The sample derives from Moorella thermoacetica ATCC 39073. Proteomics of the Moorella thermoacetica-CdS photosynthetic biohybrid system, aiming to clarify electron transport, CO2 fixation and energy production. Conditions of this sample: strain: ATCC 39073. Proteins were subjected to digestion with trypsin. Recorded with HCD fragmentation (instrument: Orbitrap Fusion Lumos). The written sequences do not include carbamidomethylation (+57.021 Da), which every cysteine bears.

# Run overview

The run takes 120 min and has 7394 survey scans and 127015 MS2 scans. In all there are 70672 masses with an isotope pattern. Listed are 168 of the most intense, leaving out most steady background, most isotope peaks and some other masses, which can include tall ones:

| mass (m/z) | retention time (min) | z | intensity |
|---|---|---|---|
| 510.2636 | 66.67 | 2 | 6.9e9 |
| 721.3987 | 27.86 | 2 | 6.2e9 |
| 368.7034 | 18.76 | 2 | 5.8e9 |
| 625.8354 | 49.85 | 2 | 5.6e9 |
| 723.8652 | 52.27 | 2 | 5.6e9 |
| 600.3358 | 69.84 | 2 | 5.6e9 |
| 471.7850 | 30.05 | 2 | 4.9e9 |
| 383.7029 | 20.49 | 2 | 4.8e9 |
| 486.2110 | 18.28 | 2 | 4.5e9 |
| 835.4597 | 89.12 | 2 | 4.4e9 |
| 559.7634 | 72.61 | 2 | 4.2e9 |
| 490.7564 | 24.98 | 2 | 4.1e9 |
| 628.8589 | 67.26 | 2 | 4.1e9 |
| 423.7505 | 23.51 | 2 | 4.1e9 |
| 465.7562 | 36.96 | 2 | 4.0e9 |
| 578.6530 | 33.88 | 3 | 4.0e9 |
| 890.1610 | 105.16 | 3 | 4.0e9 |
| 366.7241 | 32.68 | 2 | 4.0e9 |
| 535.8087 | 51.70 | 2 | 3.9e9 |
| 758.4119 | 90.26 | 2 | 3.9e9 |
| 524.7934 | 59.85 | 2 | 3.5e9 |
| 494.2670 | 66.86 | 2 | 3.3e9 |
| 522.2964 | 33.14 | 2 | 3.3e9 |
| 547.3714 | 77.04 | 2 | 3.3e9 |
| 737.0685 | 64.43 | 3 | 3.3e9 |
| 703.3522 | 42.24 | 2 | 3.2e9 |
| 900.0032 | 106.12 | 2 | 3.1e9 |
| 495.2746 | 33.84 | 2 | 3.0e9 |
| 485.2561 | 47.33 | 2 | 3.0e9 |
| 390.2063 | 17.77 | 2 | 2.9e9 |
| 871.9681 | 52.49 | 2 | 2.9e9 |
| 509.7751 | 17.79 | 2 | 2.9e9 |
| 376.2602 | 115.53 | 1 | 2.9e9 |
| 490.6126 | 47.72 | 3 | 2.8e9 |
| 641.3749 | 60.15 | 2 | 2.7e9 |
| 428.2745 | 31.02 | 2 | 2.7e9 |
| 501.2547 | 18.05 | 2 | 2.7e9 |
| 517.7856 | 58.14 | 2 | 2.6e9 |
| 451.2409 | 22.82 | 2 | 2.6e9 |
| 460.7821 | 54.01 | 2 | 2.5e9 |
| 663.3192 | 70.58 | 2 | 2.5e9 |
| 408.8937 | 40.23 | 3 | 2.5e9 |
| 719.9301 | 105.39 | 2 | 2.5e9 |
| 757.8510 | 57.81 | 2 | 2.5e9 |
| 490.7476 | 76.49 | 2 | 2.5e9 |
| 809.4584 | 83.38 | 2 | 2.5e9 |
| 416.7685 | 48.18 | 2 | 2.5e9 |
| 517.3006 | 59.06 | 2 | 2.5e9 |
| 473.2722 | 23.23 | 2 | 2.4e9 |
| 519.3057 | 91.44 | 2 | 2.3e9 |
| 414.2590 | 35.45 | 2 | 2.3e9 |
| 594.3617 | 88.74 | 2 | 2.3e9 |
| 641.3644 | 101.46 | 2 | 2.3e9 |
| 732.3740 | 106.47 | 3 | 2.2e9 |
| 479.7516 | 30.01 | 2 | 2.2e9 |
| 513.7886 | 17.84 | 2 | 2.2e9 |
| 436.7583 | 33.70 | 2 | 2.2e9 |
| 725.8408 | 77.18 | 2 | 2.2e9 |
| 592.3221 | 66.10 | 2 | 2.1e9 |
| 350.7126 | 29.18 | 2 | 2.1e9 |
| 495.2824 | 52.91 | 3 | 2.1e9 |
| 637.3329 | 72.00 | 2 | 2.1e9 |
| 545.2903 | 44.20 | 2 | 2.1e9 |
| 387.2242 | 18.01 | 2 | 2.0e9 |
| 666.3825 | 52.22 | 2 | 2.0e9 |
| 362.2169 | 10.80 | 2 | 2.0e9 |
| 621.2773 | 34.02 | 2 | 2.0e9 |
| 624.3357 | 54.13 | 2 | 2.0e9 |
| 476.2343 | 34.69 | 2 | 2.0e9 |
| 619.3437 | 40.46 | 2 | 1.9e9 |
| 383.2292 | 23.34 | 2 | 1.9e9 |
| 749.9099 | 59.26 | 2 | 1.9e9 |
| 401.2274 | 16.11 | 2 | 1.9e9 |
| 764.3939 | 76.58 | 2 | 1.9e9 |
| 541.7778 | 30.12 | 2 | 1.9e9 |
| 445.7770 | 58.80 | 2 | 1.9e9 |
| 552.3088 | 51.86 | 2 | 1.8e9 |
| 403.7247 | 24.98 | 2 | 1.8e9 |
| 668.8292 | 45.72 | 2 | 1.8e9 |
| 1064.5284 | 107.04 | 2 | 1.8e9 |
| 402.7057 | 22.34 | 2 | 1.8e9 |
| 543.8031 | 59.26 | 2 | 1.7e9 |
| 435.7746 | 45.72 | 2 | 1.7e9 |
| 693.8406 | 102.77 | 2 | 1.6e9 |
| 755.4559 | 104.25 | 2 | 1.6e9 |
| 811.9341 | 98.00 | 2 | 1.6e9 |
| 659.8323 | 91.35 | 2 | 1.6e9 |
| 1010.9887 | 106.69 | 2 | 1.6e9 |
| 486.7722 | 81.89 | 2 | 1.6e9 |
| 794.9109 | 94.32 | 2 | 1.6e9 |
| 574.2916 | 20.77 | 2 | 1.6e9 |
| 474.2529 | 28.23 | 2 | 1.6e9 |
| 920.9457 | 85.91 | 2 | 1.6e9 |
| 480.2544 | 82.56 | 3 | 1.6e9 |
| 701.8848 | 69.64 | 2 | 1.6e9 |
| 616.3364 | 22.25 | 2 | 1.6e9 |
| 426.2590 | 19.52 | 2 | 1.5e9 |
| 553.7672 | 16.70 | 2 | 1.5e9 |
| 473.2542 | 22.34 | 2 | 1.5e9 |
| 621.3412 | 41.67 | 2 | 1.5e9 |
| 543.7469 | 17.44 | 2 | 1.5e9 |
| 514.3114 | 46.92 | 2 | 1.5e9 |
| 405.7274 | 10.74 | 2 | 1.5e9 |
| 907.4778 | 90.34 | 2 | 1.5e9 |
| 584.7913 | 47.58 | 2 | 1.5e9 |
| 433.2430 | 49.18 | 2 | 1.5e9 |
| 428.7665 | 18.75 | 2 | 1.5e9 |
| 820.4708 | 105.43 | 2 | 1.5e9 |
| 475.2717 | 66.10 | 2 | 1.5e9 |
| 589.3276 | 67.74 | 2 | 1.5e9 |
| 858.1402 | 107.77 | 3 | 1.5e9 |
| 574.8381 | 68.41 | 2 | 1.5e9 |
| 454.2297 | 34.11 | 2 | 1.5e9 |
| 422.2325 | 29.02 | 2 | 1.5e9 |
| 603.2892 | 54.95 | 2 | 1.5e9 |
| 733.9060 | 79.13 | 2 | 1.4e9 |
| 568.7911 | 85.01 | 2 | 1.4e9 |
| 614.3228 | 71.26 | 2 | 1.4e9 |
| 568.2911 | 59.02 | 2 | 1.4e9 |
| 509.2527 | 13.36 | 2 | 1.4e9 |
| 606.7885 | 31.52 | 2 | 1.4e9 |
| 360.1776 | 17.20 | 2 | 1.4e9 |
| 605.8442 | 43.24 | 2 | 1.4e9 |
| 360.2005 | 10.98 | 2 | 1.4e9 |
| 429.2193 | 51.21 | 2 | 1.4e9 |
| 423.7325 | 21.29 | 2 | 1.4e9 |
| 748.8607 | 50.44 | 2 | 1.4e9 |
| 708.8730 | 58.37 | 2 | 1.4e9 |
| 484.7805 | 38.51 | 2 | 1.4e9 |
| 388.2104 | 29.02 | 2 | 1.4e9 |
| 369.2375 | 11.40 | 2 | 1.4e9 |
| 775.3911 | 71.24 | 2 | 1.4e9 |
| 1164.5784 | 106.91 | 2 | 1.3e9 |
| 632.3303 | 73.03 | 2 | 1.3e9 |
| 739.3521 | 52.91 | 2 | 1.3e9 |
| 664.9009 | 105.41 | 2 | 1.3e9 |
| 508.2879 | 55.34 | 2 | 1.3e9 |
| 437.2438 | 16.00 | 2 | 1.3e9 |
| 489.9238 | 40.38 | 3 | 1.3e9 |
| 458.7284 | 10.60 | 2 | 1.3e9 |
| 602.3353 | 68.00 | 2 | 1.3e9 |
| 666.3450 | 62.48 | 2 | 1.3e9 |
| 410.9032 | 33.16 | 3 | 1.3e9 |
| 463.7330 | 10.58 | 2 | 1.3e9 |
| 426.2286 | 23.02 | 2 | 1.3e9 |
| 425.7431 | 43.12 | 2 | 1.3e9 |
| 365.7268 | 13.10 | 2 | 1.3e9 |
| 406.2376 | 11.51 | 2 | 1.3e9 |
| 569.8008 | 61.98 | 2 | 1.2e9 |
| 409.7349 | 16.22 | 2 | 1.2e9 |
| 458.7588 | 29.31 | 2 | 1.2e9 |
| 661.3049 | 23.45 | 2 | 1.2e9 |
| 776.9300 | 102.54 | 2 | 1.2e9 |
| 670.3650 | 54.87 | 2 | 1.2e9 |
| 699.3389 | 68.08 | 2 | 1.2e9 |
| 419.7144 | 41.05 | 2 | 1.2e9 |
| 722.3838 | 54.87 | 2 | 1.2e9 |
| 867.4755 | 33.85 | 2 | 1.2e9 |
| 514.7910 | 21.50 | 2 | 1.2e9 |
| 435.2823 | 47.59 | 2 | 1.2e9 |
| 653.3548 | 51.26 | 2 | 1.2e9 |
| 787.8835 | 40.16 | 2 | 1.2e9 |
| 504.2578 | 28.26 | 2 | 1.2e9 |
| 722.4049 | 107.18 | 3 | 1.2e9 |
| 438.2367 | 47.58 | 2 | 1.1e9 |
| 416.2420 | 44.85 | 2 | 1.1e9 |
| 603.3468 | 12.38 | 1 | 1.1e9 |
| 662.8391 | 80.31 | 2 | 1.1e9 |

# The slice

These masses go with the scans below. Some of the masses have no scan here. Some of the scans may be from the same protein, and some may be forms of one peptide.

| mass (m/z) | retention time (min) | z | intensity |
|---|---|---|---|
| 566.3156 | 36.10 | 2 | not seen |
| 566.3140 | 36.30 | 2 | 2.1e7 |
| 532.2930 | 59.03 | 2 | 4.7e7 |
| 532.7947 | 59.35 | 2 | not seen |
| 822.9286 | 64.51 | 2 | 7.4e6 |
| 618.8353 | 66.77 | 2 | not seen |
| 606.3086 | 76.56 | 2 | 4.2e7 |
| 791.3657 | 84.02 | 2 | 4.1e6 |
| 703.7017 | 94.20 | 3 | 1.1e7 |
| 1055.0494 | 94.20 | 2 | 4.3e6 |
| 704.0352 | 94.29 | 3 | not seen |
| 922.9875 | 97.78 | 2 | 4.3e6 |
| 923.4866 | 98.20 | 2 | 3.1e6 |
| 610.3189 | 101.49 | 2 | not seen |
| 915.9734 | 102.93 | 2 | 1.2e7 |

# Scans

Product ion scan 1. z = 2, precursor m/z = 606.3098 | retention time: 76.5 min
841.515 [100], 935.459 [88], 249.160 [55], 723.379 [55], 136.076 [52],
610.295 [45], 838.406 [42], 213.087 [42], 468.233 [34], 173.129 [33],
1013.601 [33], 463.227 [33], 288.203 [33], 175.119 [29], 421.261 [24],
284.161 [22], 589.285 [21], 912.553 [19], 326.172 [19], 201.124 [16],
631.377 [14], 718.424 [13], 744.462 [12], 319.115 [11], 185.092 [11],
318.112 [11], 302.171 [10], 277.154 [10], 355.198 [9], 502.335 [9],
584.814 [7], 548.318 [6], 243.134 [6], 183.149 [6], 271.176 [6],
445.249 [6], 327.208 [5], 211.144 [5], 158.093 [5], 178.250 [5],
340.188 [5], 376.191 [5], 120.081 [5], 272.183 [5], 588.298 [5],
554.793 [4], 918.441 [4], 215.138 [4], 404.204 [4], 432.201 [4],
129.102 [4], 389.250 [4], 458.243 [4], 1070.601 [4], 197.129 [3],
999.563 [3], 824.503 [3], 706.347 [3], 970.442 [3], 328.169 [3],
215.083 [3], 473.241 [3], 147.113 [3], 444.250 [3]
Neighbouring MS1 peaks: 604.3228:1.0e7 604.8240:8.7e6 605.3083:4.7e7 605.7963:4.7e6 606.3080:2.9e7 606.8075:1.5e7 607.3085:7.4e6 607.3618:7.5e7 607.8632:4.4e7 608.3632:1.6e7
Possible sequences:
1. YLPDLFSSNR | confident
Assignments: 935.459 y8, 249.160 a2, 723.379 y6, 136.076 imm Y, 610.295 y5, 838.406 y7, 213.087 internal PD, 468.233 y8^2, 463.227 y4, 175.119 y1, 326.172 internal LPD, 185.092 internal PD-28, 277.154 b2, 183.149 internal LP-28, 211.144 internal LP, 158.093 y1-17, 376.191 y3, 120.081 imm F, 706.347 y6-17, 473.241 internal PDLF

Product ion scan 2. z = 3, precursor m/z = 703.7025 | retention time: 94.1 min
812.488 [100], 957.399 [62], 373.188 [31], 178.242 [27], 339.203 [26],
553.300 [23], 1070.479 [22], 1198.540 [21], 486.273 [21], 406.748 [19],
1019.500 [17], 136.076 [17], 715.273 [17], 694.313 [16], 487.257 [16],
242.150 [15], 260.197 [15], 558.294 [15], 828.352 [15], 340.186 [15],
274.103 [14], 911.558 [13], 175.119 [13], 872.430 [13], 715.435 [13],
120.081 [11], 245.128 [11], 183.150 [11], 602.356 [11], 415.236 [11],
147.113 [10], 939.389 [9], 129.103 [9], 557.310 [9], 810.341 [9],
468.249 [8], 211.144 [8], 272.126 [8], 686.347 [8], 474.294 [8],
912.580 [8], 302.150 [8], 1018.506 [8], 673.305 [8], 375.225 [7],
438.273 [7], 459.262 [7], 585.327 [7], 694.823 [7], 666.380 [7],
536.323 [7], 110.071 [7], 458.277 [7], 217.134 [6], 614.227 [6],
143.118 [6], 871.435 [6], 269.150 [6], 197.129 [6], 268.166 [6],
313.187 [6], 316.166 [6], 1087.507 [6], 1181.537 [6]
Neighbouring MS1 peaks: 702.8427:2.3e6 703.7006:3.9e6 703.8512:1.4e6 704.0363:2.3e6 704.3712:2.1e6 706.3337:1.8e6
Possible sequences:
1. DTMEHTLELQVPLQVDLK | confident
Assignments: 812.488 y7, 957.399 b8, 339.203 internal PLQ, 553.300 internal PLQVD, 1070.479 b9, 1198.540 b10, 406.748 y7^2, 715.273 b6, 242.150 internal LQ, 260.197 y2, 828.352 b7, 911.558 y8, 715.435 y6, 183.150 internal PL-28, 602.356 y5, 147.113 y1, 939.389 b8-18, 129.103 y1-18, 810.341 b7-18, 211.144 internal PL, 474.294 y4, 375.225 y3, 438.273 internal LQVP, 585.327 y5-17, 666.380 internal PLQVDL, 110.071 imm H, 614.227 b5, 197.129 internal VP

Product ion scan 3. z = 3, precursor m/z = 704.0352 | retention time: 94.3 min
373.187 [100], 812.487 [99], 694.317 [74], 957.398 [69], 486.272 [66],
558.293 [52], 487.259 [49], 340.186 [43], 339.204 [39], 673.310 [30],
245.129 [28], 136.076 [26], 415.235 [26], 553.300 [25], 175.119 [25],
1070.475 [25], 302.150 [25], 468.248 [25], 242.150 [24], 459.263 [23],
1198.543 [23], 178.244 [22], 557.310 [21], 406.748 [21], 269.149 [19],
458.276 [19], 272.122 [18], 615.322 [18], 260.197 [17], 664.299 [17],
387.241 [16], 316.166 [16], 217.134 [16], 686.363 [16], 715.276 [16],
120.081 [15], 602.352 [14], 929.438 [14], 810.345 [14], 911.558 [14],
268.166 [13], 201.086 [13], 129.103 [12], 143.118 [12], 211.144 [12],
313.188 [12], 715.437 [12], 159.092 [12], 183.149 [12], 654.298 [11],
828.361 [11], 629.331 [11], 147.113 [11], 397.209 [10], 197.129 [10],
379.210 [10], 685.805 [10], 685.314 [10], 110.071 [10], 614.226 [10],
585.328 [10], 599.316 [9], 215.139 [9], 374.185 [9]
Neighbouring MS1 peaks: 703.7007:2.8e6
Possible sequences:
1. DTMEHTLELQVPLQVDLK picked at isotope +1 | confident
Assignments: 812.487 y7, 957.398 b8, 339.204 internal PLQ, 553.300 internal PLQVD, 1070.475 b9, 1198.543 b10, 406.748 y7^2, 260.197 y2, 715.276 b6, 602.352 y5, 810.345 b7-18, 911.558 y8, 129.103 y1-18, 715.437 y6, 828.361 b7, 147.113 y1, 110.071 imm H, 614.226 b5, 585.328 y5-17

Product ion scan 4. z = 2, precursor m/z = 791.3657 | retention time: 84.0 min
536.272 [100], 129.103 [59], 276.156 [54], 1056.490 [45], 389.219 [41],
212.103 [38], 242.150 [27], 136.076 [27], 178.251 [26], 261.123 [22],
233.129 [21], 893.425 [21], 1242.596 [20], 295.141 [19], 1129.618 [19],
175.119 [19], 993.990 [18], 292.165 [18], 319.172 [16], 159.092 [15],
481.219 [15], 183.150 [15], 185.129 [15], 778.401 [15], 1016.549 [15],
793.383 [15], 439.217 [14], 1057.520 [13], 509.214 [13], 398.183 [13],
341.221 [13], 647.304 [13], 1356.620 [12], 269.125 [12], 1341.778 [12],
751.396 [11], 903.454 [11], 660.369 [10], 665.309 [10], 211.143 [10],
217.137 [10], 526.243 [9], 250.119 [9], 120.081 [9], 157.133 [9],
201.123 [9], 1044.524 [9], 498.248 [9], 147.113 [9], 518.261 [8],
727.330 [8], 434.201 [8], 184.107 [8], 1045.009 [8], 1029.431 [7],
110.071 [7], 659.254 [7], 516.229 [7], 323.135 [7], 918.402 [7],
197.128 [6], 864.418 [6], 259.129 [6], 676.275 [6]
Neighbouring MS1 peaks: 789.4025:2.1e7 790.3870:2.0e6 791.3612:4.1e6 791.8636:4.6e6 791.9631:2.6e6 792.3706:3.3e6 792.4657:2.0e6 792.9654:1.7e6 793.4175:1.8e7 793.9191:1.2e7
Possible sequences:
1. AGPNWYDLEPYKE | confident
Assignments: 536.272 y4, 276.156 y2, 1056.490 y8, 389.219 internal PYK, 136.076 imm Y, 893.425 y7, 159.092 imm W, 778.401 y6, 439.217 y3, 509.214 b5-17, 398.183 internal PNW, 647.304 y5-18, 1356.620 y10, 269.125 internal GPN, 665.309 y5, 526.243 b5, 498.248 a5, 518.261 y4-18, 727.330 y11^2, 1029.431 b9-17, 323.135 b4-17, 259.129 y2-17, 676.275 internal PNWYD
Probable co-eluting peptide: LQVILLQDGEVVTR (2+), giving 175.119 y1, 242.150 b2, 341.221 b3, 660.369 y6, 903.454 y8, 1129.618 y10, 1341.778 y12

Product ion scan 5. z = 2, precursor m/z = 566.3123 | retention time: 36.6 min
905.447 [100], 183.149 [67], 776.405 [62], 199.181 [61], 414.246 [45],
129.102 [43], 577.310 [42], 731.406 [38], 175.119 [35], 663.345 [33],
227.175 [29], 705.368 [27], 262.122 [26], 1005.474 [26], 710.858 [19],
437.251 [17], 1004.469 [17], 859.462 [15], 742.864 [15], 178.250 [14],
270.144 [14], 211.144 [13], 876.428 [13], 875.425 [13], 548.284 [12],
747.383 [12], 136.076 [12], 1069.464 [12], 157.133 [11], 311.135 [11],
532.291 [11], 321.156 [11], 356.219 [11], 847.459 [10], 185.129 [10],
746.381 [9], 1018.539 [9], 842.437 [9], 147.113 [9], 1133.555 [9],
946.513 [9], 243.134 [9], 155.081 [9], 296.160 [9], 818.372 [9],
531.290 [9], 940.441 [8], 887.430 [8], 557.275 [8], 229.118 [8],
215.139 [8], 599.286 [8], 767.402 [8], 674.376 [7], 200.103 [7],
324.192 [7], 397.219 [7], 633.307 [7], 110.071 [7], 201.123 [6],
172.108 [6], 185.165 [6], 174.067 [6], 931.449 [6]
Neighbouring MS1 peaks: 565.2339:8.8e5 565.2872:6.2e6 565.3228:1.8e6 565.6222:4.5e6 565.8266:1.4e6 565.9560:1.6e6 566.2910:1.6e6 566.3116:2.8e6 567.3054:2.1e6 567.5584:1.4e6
Possible sequences:
1. LLEAQYPAAR | confident
Assignments: 905.447 y8, 776.405 y7, 199.181 a2, 414.246 y4, 577.310 y5, 175.119 y1, 227.175 b2, 705.368 y6, 136.076 imm Y, 356.219 b3, 1018.539 y9, 887.430 y8-18, 397.219 y4-17

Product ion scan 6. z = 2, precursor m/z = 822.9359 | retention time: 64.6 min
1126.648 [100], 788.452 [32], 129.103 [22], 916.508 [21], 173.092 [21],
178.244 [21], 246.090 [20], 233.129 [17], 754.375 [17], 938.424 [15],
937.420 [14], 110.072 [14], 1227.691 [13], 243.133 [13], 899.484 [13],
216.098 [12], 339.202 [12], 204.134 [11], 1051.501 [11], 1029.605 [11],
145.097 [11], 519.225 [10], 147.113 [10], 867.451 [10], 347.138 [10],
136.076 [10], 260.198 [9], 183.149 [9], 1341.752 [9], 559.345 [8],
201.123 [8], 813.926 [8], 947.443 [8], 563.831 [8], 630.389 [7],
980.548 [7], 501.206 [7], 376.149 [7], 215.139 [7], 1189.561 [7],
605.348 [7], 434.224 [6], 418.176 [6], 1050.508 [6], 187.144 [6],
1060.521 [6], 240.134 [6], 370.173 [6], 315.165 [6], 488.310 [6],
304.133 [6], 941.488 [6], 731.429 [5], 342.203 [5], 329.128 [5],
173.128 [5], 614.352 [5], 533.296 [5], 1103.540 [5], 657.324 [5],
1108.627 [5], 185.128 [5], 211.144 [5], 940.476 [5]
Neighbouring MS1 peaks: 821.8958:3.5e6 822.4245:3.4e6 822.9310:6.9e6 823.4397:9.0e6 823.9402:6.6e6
Possible sequences:
1. TAMNTPIQGTAADIIK | confident
Assignments: 1126.648 y11, 788.452 y8, 129.103 y1-18, 916.508 y9, 173.092 b2, 246.090 internal MN, 1227.691 y12, 899.484 y9-17, 216.098 internal NT, 339.202 internal PIQ, 1029.605 y10, 145.097 a2, 519.225 b5, 147.113 y1, 347.138 internal MNT, 260.198 y2, 183.149 internal PI-28, 1341.752 y13, 559.345 y5, 813.926 parent-18^2, 563.831 y11^2, 630.389 y6, 605.348 y12-18^2, 418.176 b4, 488.310 y4, 304.133 b3, 731.429 y7, 342.203 internal DII, 329.128 internal MNT-18, 614.352 y12^2, 1108.627 y11-18, 211.144 internal PI

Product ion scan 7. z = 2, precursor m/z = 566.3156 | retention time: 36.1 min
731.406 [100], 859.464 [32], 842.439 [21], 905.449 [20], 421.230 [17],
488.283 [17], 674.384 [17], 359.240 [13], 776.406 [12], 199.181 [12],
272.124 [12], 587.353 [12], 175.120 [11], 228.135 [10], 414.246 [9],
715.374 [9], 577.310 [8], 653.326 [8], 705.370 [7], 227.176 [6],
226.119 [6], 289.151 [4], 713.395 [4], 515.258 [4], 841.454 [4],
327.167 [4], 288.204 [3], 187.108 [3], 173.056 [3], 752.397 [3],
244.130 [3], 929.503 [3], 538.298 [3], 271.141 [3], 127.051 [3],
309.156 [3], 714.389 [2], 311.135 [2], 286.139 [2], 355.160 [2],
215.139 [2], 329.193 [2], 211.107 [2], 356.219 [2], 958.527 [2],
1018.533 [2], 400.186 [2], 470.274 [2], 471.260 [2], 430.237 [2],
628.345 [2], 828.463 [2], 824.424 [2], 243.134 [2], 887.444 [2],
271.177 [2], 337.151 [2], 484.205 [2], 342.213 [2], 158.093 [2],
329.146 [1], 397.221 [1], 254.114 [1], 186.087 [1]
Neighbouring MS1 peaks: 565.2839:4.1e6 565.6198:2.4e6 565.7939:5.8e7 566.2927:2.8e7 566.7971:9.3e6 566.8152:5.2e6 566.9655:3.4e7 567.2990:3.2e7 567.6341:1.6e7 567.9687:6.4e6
Same precursor as scan 5. The peaks in common include that scan's b3, y1, y4, y5, y6, y7, y8 and y9.
Possible sequences:
1. LLEAQYPAAR | probable
Assignments: 905.449 y8, 776.406 y7, 199.181 a2, 175.120 y1, 414.246 y4, 577.310 y5, 705.370 y6, 227.176 b2, 311.135 internal EAQ-18, 356.219 b3, 1018.533 y9, 887.444 y8-18, 158.093 y1-17, 329.146 internal EAQ, 397.221 y4-17
Probable co-eluting peptide: GDVQGSVEALR (2+), giving 173.056 b2, 272.124 b3, 288.204 y2, 359.240 y3, 400.186 b4, 488.283 y4, 587.353 y5, 674.384 y6, 731.406 y7, 859.464 y8, 958.527 y9

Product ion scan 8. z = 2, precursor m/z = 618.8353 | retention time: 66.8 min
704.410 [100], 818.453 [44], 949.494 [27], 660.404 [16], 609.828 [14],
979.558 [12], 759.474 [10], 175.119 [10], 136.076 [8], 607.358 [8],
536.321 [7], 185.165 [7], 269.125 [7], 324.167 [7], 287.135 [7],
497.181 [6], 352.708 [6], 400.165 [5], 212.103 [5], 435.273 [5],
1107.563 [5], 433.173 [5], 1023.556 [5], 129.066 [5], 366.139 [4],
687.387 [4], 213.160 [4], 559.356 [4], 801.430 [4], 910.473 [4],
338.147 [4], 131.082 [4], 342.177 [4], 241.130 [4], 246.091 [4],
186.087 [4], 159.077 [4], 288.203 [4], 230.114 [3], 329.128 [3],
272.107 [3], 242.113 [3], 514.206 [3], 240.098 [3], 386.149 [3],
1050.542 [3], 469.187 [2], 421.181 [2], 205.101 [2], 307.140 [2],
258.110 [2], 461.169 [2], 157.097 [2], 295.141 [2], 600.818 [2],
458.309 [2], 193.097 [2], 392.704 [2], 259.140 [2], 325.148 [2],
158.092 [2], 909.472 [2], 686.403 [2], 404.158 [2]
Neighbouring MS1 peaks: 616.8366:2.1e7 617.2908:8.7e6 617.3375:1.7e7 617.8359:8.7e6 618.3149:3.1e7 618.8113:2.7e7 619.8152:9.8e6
Possible sequences:
1. QEGYVTTLLGR | confident
Assignments: 660.404 y6, 609.828 parent-18^2, 979.558 y9, 759.474 y7, 175.119 y1, 136.076 imm Y, 287.135 a3, 559.356 y5, 230.114 a2, 240.098 b2-18, 258.110 b2, 461.169 b4-17, 458.309 y4, 158.092 y1-17
Probable co-eluting peptide: GAGTMNPATFLR (2+), giving 129.066 b2, 186.087 b3, 288.203 y2, 435.273 y3, 536.321 y4, 607.358 y5, 704.410 y6, 818.453 y7, 949.494 y8, 1050.542 y9, 1107.563 y10

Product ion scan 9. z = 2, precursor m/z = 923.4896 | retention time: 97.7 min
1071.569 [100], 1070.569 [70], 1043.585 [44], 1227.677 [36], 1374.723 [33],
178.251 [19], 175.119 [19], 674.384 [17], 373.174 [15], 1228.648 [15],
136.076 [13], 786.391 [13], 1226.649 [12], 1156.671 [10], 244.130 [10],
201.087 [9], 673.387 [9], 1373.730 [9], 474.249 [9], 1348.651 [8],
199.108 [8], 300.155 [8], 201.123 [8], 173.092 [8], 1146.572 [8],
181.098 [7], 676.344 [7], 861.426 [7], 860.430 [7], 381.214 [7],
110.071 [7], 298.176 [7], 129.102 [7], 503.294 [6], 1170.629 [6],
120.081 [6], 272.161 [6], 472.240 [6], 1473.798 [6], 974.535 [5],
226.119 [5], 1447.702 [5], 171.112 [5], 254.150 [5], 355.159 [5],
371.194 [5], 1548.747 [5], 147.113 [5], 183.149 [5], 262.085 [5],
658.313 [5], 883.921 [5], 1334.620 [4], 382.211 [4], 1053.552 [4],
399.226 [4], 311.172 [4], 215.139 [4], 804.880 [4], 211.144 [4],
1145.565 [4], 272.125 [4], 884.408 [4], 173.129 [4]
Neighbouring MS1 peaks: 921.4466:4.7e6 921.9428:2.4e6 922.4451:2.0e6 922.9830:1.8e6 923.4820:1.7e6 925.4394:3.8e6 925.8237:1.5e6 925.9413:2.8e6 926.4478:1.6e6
Possible sequences:
1. TAAEVFGVPLGEVTPAMR picked at isotope +1 | confident
Assignments: 1071.569 y10 isotope, 1070.569 y10, 1374.723 y13 isotope, 175.119 y1, 373.174 b4, 786.391 y7-17, 1226.649 y12, 244.130 b3, 1373.730 y13, 474.249 y4, 300.155 internal AEV, 173.092 b2, 861.426 y8 isotope, 860.430 y8, 298.176 internal VTP, 120.081 imm F, 472.240 b5, 226.119 b3-18, 254.150 internal GVP, 355.159 b4-18, 371.194 internal AAEV, 658.313 b7-18, 1053.552 y10-17, 399.226 internal LGEV, 272.125 internal AAE

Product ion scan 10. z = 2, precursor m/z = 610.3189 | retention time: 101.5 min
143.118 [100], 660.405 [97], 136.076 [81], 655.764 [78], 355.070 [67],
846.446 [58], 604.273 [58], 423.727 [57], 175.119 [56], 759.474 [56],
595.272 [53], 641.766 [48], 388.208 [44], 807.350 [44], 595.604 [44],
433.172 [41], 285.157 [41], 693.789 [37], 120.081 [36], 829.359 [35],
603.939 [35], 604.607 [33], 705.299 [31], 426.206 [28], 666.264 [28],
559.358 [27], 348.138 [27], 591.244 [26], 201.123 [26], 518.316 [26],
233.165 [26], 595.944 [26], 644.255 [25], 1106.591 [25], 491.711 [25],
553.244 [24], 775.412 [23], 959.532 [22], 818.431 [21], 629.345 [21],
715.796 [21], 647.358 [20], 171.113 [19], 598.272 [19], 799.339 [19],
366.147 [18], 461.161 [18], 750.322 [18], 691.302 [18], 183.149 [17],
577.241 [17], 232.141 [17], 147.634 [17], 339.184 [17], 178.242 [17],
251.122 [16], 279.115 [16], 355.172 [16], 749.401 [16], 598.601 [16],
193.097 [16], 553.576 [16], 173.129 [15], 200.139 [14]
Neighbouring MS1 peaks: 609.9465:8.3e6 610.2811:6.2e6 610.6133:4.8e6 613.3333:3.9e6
Against scan 8, the neutral mass is about 17.03 Da lighter. Shared peaks include scan 8's y1, y5, y6 and y7.
Possible sequences:
1. [Gln->pyro-Glu]-QEGYVTTLLGR | confident
Assignments: 660.405 y6, 136.076 imm Y, 175.119 y1, 759.474 y7, 559.358 y5, 644.255 b6-17, 232.141 y2

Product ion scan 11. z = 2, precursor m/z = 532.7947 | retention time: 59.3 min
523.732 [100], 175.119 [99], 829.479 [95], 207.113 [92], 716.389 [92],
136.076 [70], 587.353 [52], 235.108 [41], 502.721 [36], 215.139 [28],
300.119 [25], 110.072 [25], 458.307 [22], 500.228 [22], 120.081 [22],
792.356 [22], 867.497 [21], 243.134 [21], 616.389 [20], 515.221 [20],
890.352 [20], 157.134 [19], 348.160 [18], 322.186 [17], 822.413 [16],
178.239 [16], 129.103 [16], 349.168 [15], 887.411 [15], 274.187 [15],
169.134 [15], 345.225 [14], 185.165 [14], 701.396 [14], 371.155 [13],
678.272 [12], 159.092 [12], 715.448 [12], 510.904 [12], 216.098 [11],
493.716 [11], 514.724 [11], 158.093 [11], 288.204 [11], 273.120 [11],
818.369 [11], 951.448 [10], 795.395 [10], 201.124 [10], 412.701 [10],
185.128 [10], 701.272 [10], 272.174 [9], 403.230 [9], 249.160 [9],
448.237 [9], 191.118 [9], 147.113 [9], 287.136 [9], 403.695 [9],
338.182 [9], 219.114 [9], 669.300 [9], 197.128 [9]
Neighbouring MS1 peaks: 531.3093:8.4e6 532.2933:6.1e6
Possible sequences:
1. AYLEEIVAR picked at isotope +1 | confident
Assignments: 175.119 y1, 829.479 y7, 207.113 a2, 716.389 y6, 136.076 imm Y, 587.353 y5, 235.108 b2, 215.139 internal LE-28, 458.307 y4, 243.134 internal LE, 345.225 y3, 158.093 y1-17

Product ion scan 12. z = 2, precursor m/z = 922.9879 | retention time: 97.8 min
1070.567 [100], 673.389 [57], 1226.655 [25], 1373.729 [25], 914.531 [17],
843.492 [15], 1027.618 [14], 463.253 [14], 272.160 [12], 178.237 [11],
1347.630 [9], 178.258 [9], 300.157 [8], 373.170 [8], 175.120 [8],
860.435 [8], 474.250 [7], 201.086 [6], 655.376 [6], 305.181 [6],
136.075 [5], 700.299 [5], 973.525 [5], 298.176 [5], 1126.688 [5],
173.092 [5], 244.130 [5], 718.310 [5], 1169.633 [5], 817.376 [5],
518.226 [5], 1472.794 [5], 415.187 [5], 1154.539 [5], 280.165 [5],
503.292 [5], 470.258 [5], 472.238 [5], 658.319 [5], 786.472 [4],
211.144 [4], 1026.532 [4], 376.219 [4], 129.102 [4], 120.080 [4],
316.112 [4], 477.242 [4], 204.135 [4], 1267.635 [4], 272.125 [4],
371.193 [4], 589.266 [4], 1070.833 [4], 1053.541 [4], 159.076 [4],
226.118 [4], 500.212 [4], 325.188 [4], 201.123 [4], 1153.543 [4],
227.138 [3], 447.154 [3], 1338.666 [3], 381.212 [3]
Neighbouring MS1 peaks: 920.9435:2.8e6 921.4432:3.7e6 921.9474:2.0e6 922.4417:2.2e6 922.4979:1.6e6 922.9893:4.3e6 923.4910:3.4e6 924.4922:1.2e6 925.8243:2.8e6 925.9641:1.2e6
Possible sequences:
1. TAAEVFGVPLGEVTPAMR | confident
Assignments: 1070.567 y10, 1226.655 y12, 1373.729 y13, 300.157 internal AEV, 373.170 b4, 175.120 y1, 860.435 y8, 474.250 y4, 201.086 internal AE, 973.525 y9, 298.176 internal VTP, 173.092 b2, 244.130 b3, 1169.633 y11, 1472.794 y14, 280.165 internal VTP-18, 472.238 b5, 658.319 b7-18, 211.144 internal PL, 120.080 imm F, 272.125 internal AAE, 371.193 internal AAEV, 1053.541 y10-17, 226.118 b3-18, 201.123 internal VT
Probable co-eluting peptide: TGLMDAEVIAGIPISATGK (2+), giving 159.076 b2, 204.135 y2, 272.160 b3, 305.181 y3, 376.219 y4, 463.253 y5, 518.226 b5, 589.266 b6, 673.389 y7, 718.310 b7, 786.472 y8, 817.376 b8, 843.492 y9, 914.531 y10, 1027.618 y11, 1126.688 y12

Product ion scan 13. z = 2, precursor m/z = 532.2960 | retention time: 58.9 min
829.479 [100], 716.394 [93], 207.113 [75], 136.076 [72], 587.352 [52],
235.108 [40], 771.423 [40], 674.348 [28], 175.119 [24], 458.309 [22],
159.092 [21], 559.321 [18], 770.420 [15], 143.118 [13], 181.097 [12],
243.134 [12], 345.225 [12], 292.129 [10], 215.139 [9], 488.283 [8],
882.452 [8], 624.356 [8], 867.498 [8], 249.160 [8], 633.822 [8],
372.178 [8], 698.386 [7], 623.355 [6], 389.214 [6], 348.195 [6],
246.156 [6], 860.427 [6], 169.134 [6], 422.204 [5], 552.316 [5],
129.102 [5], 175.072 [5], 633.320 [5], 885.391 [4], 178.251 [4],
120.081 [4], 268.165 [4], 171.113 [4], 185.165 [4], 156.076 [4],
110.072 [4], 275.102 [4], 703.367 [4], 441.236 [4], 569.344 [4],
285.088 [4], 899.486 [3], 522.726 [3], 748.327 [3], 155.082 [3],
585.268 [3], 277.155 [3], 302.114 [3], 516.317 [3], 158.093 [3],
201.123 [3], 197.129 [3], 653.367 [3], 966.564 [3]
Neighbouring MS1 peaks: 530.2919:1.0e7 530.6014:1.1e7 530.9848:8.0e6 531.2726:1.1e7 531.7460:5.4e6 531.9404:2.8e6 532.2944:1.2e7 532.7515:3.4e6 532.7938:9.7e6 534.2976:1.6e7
Possible sequences:
1. AYLEEIVAR | confident
Assignments: 829.479 y7, 716.394 y6, 207.113 a2, 136.076 imm Y, 587.352 y5, 235.108 b2, 175.119 y1, 458.309 y4, 143.118 internal VA-28, 243.134 internal LE, 345.225 y3, 215.139 internal LE-28, 249.160 internal YL-28, 372.178 internal LEE, 698.386 y6-18, 348.195 b3, 246.156 y2, 171.113 internal VA, 569.344 y5-18, 277.155 internal YL, 158.093 y1-17
Probable co-eluting peptide: DSWDAVVDR (2+), giving 389.214 y3, 488.283 y4, 559.321 y5, 674.348 y6, 860.427 y7

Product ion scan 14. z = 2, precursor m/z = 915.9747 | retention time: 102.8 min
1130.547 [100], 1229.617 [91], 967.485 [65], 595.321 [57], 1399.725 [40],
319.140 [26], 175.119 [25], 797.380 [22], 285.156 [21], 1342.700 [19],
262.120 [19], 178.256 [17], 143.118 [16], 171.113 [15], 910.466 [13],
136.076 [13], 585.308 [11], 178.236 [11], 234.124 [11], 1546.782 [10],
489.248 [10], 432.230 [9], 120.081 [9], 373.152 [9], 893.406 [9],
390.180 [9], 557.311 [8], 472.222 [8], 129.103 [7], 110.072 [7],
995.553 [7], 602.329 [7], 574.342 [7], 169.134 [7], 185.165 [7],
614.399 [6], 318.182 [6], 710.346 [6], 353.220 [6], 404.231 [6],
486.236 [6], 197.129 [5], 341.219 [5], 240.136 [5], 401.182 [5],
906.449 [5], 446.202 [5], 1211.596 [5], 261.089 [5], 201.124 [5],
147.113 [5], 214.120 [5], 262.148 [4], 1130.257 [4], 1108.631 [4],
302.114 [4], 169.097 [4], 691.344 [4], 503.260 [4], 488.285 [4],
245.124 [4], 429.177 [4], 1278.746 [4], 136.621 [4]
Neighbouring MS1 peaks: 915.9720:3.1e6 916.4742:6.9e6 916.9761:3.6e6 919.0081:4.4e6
Possible sequences:
1. AVNFGIVYGISDYGLSR | confident
Assignments: 1130.547 y10, 1229.617 y11, 967.485 y9, 595.321 y5, 1399.725 y13, 319.140 internal NFG, 175.119 y1, 797.380 y7, 285.156 b3, 1342.700 y12, 262.120 internal NF, 143.118 a2, 171.113 b2, 910.466 y8, 136.076 imm Y, 585.308 b6-17, 234.124 internal NF-28, 1546.782 y14, 489.248 b5, 120.081 imm F, 472.222 b5-17, 602.329 b6, 318.182 internal FGI, 710.346 y6, 1211.596 y11-18, 201.124 internal IS, 214.120 internal VN, 262.148 y2, 245.124 y2-17

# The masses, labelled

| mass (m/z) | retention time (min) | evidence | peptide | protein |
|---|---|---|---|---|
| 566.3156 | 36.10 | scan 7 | LLEAQYPAAR | polA |
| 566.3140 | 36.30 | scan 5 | LLEAQYPAAR | polA |
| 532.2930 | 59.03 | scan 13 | AYLEEIVAR | polA |
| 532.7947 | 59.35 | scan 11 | AYLEEIVAR picked at isotope +1 | polA |
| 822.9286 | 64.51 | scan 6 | TAMNTPIQGTAADIIK | polA |
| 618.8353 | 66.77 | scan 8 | QEGYVTTLLGR | polA |
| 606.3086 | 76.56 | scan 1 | YLPDLFSSNR | polA |
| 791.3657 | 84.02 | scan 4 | AGPNWYDLEPYKE | polA |
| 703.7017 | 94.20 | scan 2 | DTMEHTLELQVPLQVDLK | polA |
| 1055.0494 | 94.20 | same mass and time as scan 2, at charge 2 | DTMEHTLELQVPLQVDLK | polA |
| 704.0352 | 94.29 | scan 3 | DTMEHTLELQVPLQVDLK picked at isotope +1 | polA |
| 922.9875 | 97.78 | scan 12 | TAAEVFGVPLGEVTPAMR | polA |
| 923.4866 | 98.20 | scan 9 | TAAEVFGVPLGEVTPAMR picked at isotope +1 | polA |
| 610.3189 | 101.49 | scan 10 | [Gln->pyro-Glu]-QEGYVTTLLGR | polA |
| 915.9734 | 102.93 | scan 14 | AVNFGIVYGISDYGLSR | polA |

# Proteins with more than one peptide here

- Scans 1, 2, 3, 4, 5, 6, 7, 8, 9, 10, 11, 12, 13 and 14: 9 peptides of DNA polymerase I (polA, Q2RHE8). These scans cover residues 690-707, 712-728, 753-761, 764-774, 777-786, 795-810, 819-828 and 855-885 of its 885 residues.